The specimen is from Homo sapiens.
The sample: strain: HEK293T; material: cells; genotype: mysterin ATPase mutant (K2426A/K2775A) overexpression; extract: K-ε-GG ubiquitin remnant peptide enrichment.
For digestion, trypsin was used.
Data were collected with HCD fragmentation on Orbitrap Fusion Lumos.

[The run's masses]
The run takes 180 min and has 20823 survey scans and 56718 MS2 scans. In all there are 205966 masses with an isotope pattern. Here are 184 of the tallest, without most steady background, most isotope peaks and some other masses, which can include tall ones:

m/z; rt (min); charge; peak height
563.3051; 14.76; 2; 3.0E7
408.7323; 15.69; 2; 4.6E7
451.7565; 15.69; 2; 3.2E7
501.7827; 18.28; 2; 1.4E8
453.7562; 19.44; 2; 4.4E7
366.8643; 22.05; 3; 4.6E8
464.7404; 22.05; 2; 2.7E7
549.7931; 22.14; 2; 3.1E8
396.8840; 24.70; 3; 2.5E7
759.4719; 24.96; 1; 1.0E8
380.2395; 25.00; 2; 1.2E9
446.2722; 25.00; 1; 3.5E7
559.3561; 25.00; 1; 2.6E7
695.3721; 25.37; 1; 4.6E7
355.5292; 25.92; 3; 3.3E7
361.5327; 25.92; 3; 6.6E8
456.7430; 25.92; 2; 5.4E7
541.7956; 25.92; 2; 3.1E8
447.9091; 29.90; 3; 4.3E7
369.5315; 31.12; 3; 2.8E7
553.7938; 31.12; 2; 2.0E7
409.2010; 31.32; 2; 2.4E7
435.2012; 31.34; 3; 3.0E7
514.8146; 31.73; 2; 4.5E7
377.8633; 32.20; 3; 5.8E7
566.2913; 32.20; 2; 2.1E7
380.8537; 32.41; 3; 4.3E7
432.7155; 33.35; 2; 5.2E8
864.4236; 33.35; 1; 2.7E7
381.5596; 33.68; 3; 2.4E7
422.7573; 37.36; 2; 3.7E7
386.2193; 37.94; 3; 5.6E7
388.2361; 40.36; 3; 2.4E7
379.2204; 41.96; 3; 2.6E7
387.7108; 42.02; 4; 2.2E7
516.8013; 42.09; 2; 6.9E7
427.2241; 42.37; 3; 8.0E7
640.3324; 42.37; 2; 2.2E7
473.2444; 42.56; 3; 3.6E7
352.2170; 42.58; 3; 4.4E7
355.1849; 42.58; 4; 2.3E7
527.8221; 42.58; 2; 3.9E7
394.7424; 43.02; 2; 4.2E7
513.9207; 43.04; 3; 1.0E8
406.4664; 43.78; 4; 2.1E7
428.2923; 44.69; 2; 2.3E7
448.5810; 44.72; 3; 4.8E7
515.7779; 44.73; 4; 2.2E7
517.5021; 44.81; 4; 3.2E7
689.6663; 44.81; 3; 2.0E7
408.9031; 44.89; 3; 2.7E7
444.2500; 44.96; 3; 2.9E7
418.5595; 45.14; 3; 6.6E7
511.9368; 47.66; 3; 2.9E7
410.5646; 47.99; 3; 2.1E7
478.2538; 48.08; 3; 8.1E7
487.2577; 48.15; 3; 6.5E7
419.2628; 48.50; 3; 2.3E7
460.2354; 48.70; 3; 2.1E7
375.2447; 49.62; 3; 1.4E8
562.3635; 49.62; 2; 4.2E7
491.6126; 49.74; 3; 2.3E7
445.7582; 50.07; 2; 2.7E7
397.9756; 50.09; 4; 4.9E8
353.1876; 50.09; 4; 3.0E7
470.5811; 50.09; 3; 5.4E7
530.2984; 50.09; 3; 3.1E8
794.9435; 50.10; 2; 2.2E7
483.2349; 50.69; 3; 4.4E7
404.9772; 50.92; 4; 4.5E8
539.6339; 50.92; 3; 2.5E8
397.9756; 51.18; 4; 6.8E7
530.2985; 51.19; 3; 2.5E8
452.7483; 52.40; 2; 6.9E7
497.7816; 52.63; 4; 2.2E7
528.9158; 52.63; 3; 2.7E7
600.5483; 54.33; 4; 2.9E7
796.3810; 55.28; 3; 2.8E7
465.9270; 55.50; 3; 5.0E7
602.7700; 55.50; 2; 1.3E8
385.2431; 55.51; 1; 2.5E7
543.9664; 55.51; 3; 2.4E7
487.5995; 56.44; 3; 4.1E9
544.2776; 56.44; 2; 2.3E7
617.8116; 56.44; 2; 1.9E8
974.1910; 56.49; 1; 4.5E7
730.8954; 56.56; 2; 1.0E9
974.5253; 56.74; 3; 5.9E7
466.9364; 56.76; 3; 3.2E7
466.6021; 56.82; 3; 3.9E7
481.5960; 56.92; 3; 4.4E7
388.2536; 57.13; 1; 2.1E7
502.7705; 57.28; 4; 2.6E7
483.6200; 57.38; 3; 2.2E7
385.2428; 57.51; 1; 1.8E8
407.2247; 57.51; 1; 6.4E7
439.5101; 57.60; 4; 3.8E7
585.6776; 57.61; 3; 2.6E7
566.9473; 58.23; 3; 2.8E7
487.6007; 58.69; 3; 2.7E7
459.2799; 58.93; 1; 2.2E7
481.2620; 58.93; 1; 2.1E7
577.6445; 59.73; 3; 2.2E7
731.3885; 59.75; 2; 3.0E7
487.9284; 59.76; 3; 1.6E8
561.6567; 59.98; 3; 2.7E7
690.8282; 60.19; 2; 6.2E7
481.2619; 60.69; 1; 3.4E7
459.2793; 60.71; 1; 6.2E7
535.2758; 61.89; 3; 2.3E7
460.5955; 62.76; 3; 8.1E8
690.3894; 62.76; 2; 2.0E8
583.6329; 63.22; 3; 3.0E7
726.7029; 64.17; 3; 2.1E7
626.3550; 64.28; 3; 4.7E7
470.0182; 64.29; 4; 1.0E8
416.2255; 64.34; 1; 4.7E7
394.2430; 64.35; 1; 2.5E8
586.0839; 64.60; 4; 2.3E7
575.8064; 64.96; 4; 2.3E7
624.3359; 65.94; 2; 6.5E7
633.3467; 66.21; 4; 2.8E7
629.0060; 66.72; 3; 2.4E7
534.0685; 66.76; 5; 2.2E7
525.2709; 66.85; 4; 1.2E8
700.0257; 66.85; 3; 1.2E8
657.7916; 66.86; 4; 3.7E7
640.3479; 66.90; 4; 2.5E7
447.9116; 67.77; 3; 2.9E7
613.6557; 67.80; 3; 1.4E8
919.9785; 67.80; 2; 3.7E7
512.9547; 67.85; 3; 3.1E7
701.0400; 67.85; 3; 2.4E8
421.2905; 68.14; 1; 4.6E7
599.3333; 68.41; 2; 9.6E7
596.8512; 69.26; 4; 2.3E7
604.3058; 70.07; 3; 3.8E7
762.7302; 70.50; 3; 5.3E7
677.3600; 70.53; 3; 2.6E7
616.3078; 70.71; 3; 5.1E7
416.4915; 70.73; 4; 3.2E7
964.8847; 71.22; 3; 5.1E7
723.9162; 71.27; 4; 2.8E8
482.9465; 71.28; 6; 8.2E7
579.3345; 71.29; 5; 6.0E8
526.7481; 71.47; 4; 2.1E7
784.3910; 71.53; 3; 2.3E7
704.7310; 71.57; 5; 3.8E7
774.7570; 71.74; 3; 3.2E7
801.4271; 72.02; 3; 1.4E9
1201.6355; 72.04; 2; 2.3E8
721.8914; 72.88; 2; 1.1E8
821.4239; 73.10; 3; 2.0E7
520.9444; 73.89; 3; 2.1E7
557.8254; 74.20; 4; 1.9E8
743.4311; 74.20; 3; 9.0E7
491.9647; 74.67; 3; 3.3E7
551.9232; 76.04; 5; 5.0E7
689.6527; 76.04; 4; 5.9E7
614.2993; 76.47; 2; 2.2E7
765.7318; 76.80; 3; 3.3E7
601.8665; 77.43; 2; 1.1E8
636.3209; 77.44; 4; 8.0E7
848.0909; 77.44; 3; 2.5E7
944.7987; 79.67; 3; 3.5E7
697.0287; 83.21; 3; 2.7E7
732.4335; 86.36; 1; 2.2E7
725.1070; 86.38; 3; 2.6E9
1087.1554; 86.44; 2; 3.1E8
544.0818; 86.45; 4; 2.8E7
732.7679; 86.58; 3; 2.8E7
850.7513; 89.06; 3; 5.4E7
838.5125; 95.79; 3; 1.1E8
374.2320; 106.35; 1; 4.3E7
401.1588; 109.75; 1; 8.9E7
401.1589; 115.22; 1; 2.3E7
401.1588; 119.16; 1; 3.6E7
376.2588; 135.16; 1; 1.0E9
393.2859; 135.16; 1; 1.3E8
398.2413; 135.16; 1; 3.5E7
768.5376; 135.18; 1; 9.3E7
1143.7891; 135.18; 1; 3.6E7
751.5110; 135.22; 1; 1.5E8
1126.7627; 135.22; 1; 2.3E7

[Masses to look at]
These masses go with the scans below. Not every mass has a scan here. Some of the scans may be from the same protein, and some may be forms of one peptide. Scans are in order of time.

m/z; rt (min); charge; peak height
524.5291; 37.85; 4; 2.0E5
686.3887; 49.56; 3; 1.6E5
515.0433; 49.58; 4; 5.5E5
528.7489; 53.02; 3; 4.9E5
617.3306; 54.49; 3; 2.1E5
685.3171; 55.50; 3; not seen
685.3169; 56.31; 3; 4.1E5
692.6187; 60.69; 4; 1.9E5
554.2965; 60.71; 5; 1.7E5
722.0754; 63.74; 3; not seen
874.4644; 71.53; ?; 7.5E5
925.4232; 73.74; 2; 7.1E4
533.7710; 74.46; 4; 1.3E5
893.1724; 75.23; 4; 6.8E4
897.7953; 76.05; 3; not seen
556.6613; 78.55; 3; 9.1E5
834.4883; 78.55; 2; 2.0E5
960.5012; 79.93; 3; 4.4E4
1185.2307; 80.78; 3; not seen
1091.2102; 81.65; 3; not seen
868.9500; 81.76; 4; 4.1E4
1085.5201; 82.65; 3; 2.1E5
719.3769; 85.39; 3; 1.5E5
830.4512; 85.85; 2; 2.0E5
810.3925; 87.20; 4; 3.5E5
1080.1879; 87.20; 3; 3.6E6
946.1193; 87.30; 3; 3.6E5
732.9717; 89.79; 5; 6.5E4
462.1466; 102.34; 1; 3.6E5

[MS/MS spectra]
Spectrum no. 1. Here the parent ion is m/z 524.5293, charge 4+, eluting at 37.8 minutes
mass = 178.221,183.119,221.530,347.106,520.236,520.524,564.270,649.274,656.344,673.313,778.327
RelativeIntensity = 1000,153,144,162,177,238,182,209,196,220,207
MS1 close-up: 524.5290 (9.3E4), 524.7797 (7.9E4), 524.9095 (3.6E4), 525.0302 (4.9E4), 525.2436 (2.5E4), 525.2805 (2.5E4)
Match: K(gg)LALKYHPDKNPNEGEK (30%) or KLALK(gg)YHPDKNPNEGEK (25%) or other (45%)
The fragments leave the site open.
Fragment matches, assuming the first: 564.270 [y10++], 673.313 [y6+]

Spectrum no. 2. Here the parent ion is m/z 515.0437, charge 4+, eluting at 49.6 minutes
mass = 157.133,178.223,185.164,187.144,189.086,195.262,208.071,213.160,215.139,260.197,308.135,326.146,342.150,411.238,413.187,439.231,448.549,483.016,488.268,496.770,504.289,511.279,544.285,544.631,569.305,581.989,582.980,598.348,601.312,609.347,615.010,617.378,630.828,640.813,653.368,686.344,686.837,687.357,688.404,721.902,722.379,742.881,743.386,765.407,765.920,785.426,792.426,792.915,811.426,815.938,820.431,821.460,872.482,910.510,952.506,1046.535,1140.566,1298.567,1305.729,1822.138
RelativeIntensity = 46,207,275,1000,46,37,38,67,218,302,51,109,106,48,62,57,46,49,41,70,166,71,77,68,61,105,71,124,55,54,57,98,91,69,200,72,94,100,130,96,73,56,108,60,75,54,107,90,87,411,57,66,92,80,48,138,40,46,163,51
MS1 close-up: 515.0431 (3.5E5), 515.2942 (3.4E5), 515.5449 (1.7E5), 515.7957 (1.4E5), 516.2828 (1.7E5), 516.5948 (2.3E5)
Match: TIVITSHPGQIVK(gg)HGDIK (99%)
Fragment matches: 185.164 [internal-IV-CO], 187.144 [a2+], 189.086 [internal-TS], 213.160 [internal-IV], 215.139 [b2+], 260.197 [y2+], 308.135 [internal-TSH-H2O], 326.146 [internal-TSH], 439.231 [internal-ITSH], 569.305 [y5+], 581.989 [y15+++], 615.010 [y16+++], 653.368 [y11++], 721.902 [y12++], 765.407 [y13++], 815.938 [y14++], 872.482 [y15++], 910.510 [y7+], 1305.729 [y11+]

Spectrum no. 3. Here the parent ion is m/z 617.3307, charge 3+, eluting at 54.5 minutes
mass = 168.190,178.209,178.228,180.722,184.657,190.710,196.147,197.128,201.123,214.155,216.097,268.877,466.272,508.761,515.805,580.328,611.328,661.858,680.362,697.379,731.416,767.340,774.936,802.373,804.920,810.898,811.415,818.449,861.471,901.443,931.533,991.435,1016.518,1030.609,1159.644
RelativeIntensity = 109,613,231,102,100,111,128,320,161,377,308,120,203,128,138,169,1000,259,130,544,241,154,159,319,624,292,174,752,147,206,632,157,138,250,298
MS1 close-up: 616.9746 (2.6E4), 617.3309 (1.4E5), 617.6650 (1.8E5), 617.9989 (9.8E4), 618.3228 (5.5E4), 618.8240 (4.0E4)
Match: QISQAYEVLSDAK(gg)KR (50%) or QISQAYEVLSDAKK(gg)R (45%)
The fragments leave the site open.
Fragment matches, assuming the first: 201.123 [internal-IS], 214.155 [a2+], 216.097 [internal-SQ], 466.272 [y7++], 515.805 [y8++], 580.328 [y9++], 611.328 [p-H2O+++], 661.858 [y10++], 697.379 [y11++], 731.416 [y5+], 802.373 [b7-H2O+], 804.920 [y13++], 818.449 [y6+], 861.471 [y14++], 901.443 [b8-H2O+], 931.533 [y7+], 1030.609 [y8+], 1159.644 [y9+]

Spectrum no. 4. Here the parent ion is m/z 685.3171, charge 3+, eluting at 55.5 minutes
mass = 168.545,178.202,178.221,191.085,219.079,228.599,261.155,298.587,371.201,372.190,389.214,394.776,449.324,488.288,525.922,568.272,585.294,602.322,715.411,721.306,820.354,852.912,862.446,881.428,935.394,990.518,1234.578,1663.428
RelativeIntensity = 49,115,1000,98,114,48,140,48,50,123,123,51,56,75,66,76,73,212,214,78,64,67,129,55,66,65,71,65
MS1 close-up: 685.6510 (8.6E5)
Match: MSMK(gg)EVDEQM(ox)LNVQNK (99%)
Fragment matches: 191.085 [a2+], 219.079 [b2+], 261.155 [y2+], 371.201 [y3-H2O+], 372.190 [y3-NH3+], 389.214 [y3+], 488.288 [y4+], 585.294 [y5-NH3+], 602.322 [y5+], 715.411 [y6+], 721.306 [b5+], 820.354 [b6+], 852.912 [y13++], 862.446 [y7+], 935.394 [b7+], 990.518 [y8+], 1234.578 [y10+]

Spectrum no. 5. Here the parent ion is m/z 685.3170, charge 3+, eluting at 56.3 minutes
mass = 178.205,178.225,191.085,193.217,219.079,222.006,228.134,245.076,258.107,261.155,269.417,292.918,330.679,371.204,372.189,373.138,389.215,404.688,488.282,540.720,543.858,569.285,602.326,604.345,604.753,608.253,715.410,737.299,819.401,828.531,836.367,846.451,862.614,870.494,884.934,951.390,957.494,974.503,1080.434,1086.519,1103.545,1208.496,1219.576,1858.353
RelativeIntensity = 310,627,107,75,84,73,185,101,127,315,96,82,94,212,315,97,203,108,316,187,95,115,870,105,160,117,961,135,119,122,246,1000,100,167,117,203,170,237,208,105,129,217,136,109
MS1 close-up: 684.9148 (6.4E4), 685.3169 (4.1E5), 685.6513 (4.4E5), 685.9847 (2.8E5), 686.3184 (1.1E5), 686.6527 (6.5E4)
Same precursor as scan 4. A modification may sit on another residue here, which would move the fragments between the two sites. The peaks in common include that scan's b2+, y2+, y3+, y4+, y5+ and y6+.
Match: MSM(ox)K(gg)EVDEQMLNVQNK (60%) or M(ox)SMK(gg)EVDEQMLNVQNK (40%)
The fragments leave the site open.
Fragment matches, assuming the first: 191.085 [a2+], 219.079 [b2+], 228.134 [internal-LN], 245.076 [internal-DE], 258.107 [internal-EQ], 261.155 [y2+], 371.204 [y3-H2O+], 372.189 [y3-NH3+], 373.138 [internal-DEQ], 389.215 [y3+], 488.282 [y4+], 540.720 [b8++], 602.326 [y5+], 604.753 [b9++], 608.253 [b4+], 715.410 [y6+], 737.299 [b5+], 836.367 [b6+], 846.451 [y7+], 951.390 [b7+], 957.494 [y8-NH3+], 974.503 [y8+], 1080.434 [b8+], 1086.519 [y9-NH3+], 1103.545 [y9+], 1208.496 [b9+]

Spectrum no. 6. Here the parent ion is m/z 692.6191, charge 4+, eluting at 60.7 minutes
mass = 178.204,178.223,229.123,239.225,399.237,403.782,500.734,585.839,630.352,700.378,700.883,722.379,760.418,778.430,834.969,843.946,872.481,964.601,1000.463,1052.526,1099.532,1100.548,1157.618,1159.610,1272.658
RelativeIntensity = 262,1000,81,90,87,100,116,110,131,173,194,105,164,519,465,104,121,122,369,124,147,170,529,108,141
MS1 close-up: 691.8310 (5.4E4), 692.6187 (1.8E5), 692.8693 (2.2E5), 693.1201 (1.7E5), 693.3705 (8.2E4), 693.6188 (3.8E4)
Match: VKETTYYDVLGVK(gg)PNATQEELKK (75%) or VKETTYYDVLGVKPNATQEELK(gg)K (10%) or other (15%)
The fragments leave the site open.
Fragment matches, assuming the first: 399.237 [internal-GVK(gg)], 500.734 [b8++], 700.378 [y11++], 700.883 [y11++ isotope], 722.379 [b6+], 778.430 [y13++], 834.969 [y14++], 1000.463 [b8+], 1099.532 [b9+], 1157.618 [y10+]

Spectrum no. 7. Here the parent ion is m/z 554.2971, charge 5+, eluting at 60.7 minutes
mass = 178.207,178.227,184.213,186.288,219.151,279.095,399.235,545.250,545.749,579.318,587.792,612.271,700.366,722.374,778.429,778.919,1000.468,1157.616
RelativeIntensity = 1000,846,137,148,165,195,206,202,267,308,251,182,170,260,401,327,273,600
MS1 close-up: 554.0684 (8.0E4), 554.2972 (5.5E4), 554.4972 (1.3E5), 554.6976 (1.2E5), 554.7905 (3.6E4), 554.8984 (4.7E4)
Match: VKETTYYDVLGVK(gg)PNATQEELKK (60%) or other (40%)
Fragment matches: 399.235 [internal-GVK(gg)], 579.318 [y10++], 722.374 [b6+], 778.429 [y13++], 1000.468 [b8+], 1157.616 [y10+]

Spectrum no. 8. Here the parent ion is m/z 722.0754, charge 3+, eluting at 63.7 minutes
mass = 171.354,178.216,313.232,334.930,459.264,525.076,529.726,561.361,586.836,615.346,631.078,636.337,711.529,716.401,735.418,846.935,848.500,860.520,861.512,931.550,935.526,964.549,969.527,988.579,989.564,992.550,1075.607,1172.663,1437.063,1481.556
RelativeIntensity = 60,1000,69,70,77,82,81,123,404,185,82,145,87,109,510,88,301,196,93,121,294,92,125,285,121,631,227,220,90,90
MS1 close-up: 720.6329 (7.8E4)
Match: (ac)-SGPRPVVLSGPSGAGK(gg)STLLK (99%)
Fragment matches: 459.264 [b9-H2O++], 561.361 [y5+], 586.836 [y11++], 615.346 [y12++], 636.337 [b6+], 716.401 [p-NH3+++], 735.418 [b7+], 848.500 [b8+], 860.520 [y7+], 931.550 [y8+], 935.526 [b9+], 988.579 [y9+], 989.564 [y19++], 992.550 [b10+], 1075.607 [y10+], 1172.663 [y11+]

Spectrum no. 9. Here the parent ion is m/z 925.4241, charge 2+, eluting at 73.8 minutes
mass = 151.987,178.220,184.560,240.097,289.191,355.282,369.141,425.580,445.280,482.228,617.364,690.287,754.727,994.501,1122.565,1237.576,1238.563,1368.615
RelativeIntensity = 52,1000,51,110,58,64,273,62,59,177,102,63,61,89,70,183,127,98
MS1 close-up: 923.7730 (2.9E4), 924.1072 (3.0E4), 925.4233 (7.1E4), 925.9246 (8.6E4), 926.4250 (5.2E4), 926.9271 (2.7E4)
Match: (pyro)-QQELMDENFDLSK(gg)R (90%)
Fragment matches: 240.097 [b2+], 369.141 [b3+], 482.228 [b4+], 617.364 [y4+], 1122.565 [y8+], 1237.576 [y9+], 1368.615 [y10+]

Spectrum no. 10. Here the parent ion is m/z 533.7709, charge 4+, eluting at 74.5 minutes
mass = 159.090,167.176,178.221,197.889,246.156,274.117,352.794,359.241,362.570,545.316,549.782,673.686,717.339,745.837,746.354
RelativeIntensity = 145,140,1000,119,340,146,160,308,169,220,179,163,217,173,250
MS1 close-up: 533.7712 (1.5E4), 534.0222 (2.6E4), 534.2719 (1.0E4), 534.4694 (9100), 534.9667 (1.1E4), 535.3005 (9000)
Match: KK(gg)GWWYAHFDGPWIAR (55%) or K(gg)KGWWYAHFDGPWIAR (35%)
The fragments leave the site open.
Fragment matches, assuming the first: 159.090 [immonium W], 246.156 [y2+], 359.241 [y3+], 545.316 [y4+], 549.782 [y9++], 717.339 [b10++], 745.837 [b11++]

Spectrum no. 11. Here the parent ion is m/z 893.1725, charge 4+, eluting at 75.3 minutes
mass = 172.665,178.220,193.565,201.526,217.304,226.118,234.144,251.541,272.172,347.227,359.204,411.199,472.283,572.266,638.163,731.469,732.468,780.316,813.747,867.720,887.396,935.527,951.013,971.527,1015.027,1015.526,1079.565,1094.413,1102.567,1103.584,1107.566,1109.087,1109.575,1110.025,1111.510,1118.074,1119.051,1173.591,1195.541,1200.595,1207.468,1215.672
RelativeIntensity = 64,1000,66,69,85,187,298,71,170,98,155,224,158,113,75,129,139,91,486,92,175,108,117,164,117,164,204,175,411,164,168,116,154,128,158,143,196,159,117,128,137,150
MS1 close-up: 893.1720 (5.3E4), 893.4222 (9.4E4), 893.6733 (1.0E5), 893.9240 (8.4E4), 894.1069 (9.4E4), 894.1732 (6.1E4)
Match: K(gg)EAESC(cam)DC(cam)LQGFQLTHSLGGGTGSGM(ox)GTLLISK (45%) or K(gg)EAESC(cam)DC(cam)LQGFQLTHSLGGGTGSGM(ox)GTLLLSK (45%)
I/L variants: identical fragment masses.
Fragment matches, assuming the first: 234.144 [y2+], 347.227 [y3+], 572.266 [b4+], 731.469 [y7+], 935.527 [y9+], 1079.565 [y11+], 1109.087 [y23-H2O++], 1109.575 [y23-NH3++], 1118.074 [y23++], 1173.591 [y24-NH3++], 1195.541 [b21++], 1207.468 [b9+]

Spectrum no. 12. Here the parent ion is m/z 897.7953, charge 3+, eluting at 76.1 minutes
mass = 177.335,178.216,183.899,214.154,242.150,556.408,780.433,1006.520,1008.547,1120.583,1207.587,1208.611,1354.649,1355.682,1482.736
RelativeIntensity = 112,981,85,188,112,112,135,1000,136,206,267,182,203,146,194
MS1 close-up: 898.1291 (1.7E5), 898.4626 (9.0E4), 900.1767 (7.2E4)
Match: QIIAGK(gg)AVEQGGAFSNPETLDLYR (90%)
Fragment matches: 214.154 [a2+], 242.150 [b2+], 780.433 [y6+], 1006.520 [y8+], 1120.583 [y9+], 1207.587 [y10+], 1354.649 [y11+], 1482.736 [y13+]

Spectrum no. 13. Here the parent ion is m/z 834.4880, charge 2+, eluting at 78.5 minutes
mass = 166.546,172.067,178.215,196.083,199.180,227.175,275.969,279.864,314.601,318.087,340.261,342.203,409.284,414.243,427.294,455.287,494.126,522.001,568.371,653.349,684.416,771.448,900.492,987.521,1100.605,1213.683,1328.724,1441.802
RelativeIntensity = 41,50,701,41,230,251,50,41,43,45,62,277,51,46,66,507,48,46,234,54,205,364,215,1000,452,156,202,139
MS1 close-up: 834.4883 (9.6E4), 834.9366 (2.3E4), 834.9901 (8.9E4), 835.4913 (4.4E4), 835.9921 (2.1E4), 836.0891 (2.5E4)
Match: IILDLISESPIK(gg)GR (99%)
Fragment matches: 199.180 [a2+], 227.175 [b2+], 340.261 [b3+], 342.203 [internal-ILD], 427.294 [a4+], 455.287 [b4+], 568.371 [b5+], 684.416 [y5+], 771.448 [y6+], 900.492 [y7+], 987.521 [y8+], 1100.605 [y9+], 1213.683 [y10+], 1328.724 [y11+], 1441.802 [y12+]

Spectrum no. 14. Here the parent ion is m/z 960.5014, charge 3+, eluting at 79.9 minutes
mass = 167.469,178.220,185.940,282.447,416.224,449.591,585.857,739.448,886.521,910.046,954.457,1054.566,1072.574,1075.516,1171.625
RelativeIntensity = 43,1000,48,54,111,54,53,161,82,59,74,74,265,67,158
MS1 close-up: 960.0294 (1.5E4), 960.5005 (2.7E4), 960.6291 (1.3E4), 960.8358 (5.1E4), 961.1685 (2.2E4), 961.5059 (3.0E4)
Match: ITNAK(gg)GDVEEVQGPGVVGEFPIISPGR (60%) or other (40%)
Fragment matches: 416.224 [y4+], 739.448 [y7+], 886.521 [y8+], 1054.566 [y10-H2O+], 1072.574 [y10+], 1171.625 [y11+]

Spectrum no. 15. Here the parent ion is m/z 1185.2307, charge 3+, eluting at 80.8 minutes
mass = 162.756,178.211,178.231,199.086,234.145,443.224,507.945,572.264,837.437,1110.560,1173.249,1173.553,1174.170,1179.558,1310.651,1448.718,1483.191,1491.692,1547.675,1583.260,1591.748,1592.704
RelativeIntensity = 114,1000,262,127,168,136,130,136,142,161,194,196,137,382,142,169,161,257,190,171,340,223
Match: K(gg)EAESC(cam)DC(cam)LQGFQLTHSLGGGTGSGMGTLLISK (30%) or K(gg)EAESC(cam)DC(cam)LQGFQLTHSLGGGTGSGMGTLLLSK (30%) or other (40%)
I/L variants: identical fragment masses.
Fragment matches, assuming the first: 234.145 [y2+], 443.224 [b3+], 572.264 [b4+], 1179.558 [p-NH3+++], 1310.651 [y26++], 1483.191 [y29-NH3++], 1491.692 [y29++], 1547.675 [b29++], 1583.260 [y31-NH3++], 1591.748 [y31++]

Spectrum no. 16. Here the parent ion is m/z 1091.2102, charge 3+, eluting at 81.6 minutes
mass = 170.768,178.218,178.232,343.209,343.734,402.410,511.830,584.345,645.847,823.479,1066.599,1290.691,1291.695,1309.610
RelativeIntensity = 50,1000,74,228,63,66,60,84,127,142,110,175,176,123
Match: APK(gg)SVTDYDFAPFLNNSPQQNPAAQIPAR (60%) or other (40%)
Fragment matches: 343.209 [y3+], 584.345 [y5+], 645.847 [y12++], 823.479 [y8+], 1290.691 [y12+], 1291.695 [y12+ isotope], 1309.610 [b11+]

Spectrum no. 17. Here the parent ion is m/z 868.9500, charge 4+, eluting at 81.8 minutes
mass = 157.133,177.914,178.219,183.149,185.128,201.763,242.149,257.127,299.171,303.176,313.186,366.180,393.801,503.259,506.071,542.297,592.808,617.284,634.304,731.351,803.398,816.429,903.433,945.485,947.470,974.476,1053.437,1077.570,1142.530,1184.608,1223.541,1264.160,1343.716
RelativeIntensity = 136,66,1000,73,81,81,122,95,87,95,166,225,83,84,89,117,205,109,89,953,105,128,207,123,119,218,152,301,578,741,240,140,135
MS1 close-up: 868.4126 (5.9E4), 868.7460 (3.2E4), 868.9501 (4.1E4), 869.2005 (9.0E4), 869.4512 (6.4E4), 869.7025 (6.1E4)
Match: ALQQYTLEPSEKPFDLK(gg)SVPLATAPMAEQR (55%) or ALQQYTLEPSEK(gg)PFDLKSVPLATAPMAEQR (35%)
The fragments leave the site open.
Fragment matches, assuming the first: 157.133 [a2+], 185.128 [b2+], 242.149 [internal-LQ], 257.127 [internal-QQ], 303.176 [y2+], 313.186 [b3+], 366.180 [y6++], 503.259 [y4+], 592.808 [y11++], 634.304 [y5+], 731.351 [y6+], 903.433 [y8+], 947.470 [b8+], 974.476 [y9+], 1184.608 [y11+]

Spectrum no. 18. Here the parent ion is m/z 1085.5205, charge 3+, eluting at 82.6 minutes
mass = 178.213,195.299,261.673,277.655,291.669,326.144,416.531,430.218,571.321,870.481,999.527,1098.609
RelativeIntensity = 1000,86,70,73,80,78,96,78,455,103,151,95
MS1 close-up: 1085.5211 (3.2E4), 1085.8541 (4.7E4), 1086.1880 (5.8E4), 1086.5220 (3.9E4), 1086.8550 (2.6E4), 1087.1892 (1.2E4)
Match: EVDEQM(ox)LNVQNK(gg)NSSYFVEWIPNNVK (60%) or other (40%)
Fragment matches: 277.655 [y5-NH3++], 326.144 [internal-PNN], 571.321 [y5+], 870.481 [y7+], 999.527 [y8+], 1098.609 [y9+]

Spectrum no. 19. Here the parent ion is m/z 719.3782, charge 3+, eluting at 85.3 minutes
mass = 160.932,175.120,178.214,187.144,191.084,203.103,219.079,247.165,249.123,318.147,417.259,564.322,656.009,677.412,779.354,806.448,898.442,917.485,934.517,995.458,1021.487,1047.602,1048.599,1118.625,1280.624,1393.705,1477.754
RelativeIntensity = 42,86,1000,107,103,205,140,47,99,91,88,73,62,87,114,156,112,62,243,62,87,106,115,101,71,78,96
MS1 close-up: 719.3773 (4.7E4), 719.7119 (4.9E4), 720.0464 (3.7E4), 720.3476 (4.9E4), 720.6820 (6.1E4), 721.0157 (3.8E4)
Match: M(ox)AVTFIGNSTAIQELFK(gg)R (99%)
Fragment matches: 175.120 [y1+], 191.084 [a2+], 219.079 [b2+], 318.147 [b3+], 417.259 [y2+], 564.322 [y3+], 677.412 [y4+], 806.448 [y5+], 917.485 [y6-NH3+], 934.517 [y6+], 1047.602 [y7+], 1048.599 [y7+ isotope], 1118.625 [y8+], 1477.754 [y12+]

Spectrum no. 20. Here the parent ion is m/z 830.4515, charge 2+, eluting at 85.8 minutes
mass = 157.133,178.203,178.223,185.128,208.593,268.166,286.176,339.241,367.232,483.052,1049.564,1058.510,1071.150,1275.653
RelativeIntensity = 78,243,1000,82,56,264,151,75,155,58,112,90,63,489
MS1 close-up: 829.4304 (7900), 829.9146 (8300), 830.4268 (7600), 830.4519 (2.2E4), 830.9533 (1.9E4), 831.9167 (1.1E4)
Match: ALTVPELTQQVFDAK (90%)
Fragment matches: 157.133 [a2+], 185.128 [b2+], 268.166 [b3-H2O+], 286.176 [b3+], 367.232 [b4-H2O+], 1049.564 [y9+], 1275.653 [y11+]

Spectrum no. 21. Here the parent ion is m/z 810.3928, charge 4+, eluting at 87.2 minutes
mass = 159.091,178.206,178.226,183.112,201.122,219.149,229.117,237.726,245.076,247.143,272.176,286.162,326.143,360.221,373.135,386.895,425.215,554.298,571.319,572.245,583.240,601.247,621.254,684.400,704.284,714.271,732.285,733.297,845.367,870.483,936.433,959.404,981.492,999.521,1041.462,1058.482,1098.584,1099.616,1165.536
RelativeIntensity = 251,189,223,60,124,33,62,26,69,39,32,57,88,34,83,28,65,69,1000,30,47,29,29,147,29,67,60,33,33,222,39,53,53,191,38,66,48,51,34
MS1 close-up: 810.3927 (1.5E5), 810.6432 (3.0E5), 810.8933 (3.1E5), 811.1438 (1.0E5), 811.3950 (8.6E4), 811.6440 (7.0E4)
Match: EVDEQMLNVQNK(gg)NSSYFVEWIPNNVK (90%)
Fragment matches: 159.091 [immonium W], 201.122 [a2+], 219.149 [internal-FV-CO], 229.117 [b2+], 245.076 [internal-DE], 247.143 [internal-FV], 286.162 [y5++], 326.143 [internal-PNN], 360.221 [y3+], 373.135 [internal-DEQ], 425.215 [internal-PNNV], 554.298 [y5-NH3+], 571.319 [y5+], 583.240 [b5-H2O+], 601.247 [b5+], 684.400 [y6+], 704.284 [a6+], 714.271 [b6-H2O+], 732.285 [b6+], 845.367 [b7+], 870.483 [y7+], 959.404 [b8+], 999.521 [y8+], 1041.462 [b9-NH3+], 1058.482 [b9+], 1098.584 [y9+]

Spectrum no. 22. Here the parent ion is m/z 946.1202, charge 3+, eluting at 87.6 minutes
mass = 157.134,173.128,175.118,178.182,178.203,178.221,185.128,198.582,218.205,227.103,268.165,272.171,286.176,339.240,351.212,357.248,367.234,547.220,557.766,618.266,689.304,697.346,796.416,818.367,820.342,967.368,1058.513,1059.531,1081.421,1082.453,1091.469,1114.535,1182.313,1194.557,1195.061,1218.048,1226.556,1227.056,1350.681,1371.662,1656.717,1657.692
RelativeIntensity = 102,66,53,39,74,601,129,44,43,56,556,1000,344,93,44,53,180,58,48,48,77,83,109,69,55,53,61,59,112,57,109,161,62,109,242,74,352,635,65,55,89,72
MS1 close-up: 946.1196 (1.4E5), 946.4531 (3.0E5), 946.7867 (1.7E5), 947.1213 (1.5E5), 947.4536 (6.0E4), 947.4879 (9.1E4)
Match: ALTVPELTQQVFDAK(gg)NM(ox)MAAC(cam)DPR (95%)
Fragment matches: 157.134 [a2+], 175.118 [y1+], 185.128 [b2+], 227.103 [internal-PE], 268.165 [b3-H2O+], 272.171 [y2+], 286.176 [b3+], 367.234 [b4-H2O+], 618.266 [y5+], 689.304 [y6+], 697.346 [internal-PELTQQ], 820.342 [y7+], 1081.421 [y9+], 1194.557 [y20-CH4SO++], 1195.061 [y20-CH4SO++ isotope], 1218.048 [y20-NH3++], 1226.556 [y20++], 1227.056 [y20++ isotope]

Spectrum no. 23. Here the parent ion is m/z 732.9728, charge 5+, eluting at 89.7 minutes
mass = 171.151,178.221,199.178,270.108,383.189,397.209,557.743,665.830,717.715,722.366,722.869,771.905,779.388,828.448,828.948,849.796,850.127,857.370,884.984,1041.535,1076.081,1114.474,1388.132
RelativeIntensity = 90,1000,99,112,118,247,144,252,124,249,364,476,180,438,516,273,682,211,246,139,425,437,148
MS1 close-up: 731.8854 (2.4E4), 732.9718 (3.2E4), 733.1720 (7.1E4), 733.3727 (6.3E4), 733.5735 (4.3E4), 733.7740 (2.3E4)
Match: ITFHGEGDQEPGLEPGDIIIVLDQK(gg)DHAVFTR (90%)
Fragment matches: 270.108 [internal-PGD], 383.189 [internal-PGDI], 397.209 [internal-EPGL], 557.743 [b10++], 665.830 [y10++], 717.715 [y18+++], 722.366 [y11++], 722.869 [y11++ isotope], 771.905 [y12++], 828.448 [y13++], 828.948 [y13++ isotope], 849.796 [y22+++], 850.127 [y22+++ isotope], 857.370 [b8+], 884.984 [y14++], 1076.081 [y18++], 1114.474 [b10+]

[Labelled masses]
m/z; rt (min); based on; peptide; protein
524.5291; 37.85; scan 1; K(gg)LALKYHPDKNPNEGEK (only a guess); DNAJA1, if the peptide is right
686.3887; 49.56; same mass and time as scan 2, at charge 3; TIVITSHPGQIVK(gg)HGDIK; DNAJA1
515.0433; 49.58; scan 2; TIVITSHPGQIVK(gg)HGDIK; DNAJA1
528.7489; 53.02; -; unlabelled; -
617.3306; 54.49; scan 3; QISQAYEVLSDAK(gg)KR (site uncertain); DNAJA1
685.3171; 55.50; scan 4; MSMK(gg)EVDEQM(ox)LNVQNK; TUBB (or a close relative)
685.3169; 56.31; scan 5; MSM(ox)K(gg)EVDEQMLNVQNK (site uncertain); TUBB (or a close relative)
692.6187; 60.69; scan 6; VKETTYYDVLGVK(gg)PNATQEELKK (site uncertain); DNAJA1
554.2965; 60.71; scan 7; VKETTYYDVLGVK(gg)PNATQEELKK (uncertain); DNAJA1, if the peptide is right
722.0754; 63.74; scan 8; (ac)-SGPRPVVLSGPSGAGK(gg)STLLK; GUK1
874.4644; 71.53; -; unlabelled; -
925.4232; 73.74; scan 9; (pyro)-QQELMDENFDLSK(gg)R; CALCOCO2
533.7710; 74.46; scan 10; KK(gg)GWWYAHFDGPWIAR (site uncertain); MYO6
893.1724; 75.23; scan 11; K(gg)EAESC(cam)DC(cam)LQGFQLTHSLGGGTGSGM(ox)GTLLISK (I or L uncertain); TUBB (or a close relative)
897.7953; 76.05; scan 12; QIIAGK(gg)AVEQGGAFSNPETLDLYR; AACS
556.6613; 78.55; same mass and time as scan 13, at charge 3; IILDLISESPIK(gg)GR; HNRNPK
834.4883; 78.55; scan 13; IILDLISESPIK(gg)GR; HNRNPK
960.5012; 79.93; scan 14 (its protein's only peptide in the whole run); ITNAK(gg)GDVEEVQGPGVVGEFPIISPGR (uncertain); FBXO3, if the peptide is right (rests on one peptide)
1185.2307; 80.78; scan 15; K(gg)EAESC(cam)DC(cam)LQGFQLTHSLGGGTGSGMGTLLISK (only a guess); TUBB (or a close relative), if the peptide is right
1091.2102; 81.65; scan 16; APK(gg)SVTDYDFAPFLNNSPQQNPAAQIPAR (uncertain); MYO6, if the peptide is right
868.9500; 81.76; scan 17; ALQQYTLEPSEKPFDLK(gg)SVPLATAPMAEQR (site uncertain); COPG1
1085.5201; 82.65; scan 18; EVDEQM(ox)LNVQNK(gg)NSSYFVEWIPNNVK (uncertain); TUBB (or a close relative), if the peptide is right
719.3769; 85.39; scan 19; M(ox)AVTFIGNSTAIQELFK(gg)R; TUBB
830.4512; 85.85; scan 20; ALTVPELTQQVFDAK; TUBB
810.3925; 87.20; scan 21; EVDEQMLNVQNK(gg)NSSYFVEWIPNNVK; TUBB (or a close relative)
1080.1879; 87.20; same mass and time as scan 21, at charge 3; EVDEQMLNVQNK(gg)NSSYFVEWIPNNVK; TUBB (or a close relative)
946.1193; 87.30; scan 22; ALTVPELTQQVFDAK(gg)NM(ox)MAAC(cam)DPR; TUBB
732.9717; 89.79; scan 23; ITFHGEGDQEPGLEPGDIIIVLDQK(gg)DHAVFTR; DNAJA1
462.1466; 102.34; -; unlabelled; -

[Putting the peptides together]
- Scans 2, 3, 6 and 23: 4 peptides of DnaJ homolog subfamily A member 1 (DNAJA1, P31689). These scans cover residues 2-24, 47-61, 222-253 and 284-301 of its 397 residues. Scans 1 and 7 may belong here too.
- Scans 4, 5, 11, 19, 20, 21 and 22: 6 peptides of Tubulin beta chain (TUBB, P07437). These scans cover residues 122-154, 283-306, 321-350 and 363-380 of its 444 residues. 3 of the peptides could also come from a close relative. Scans 15 and 18 may belong here too.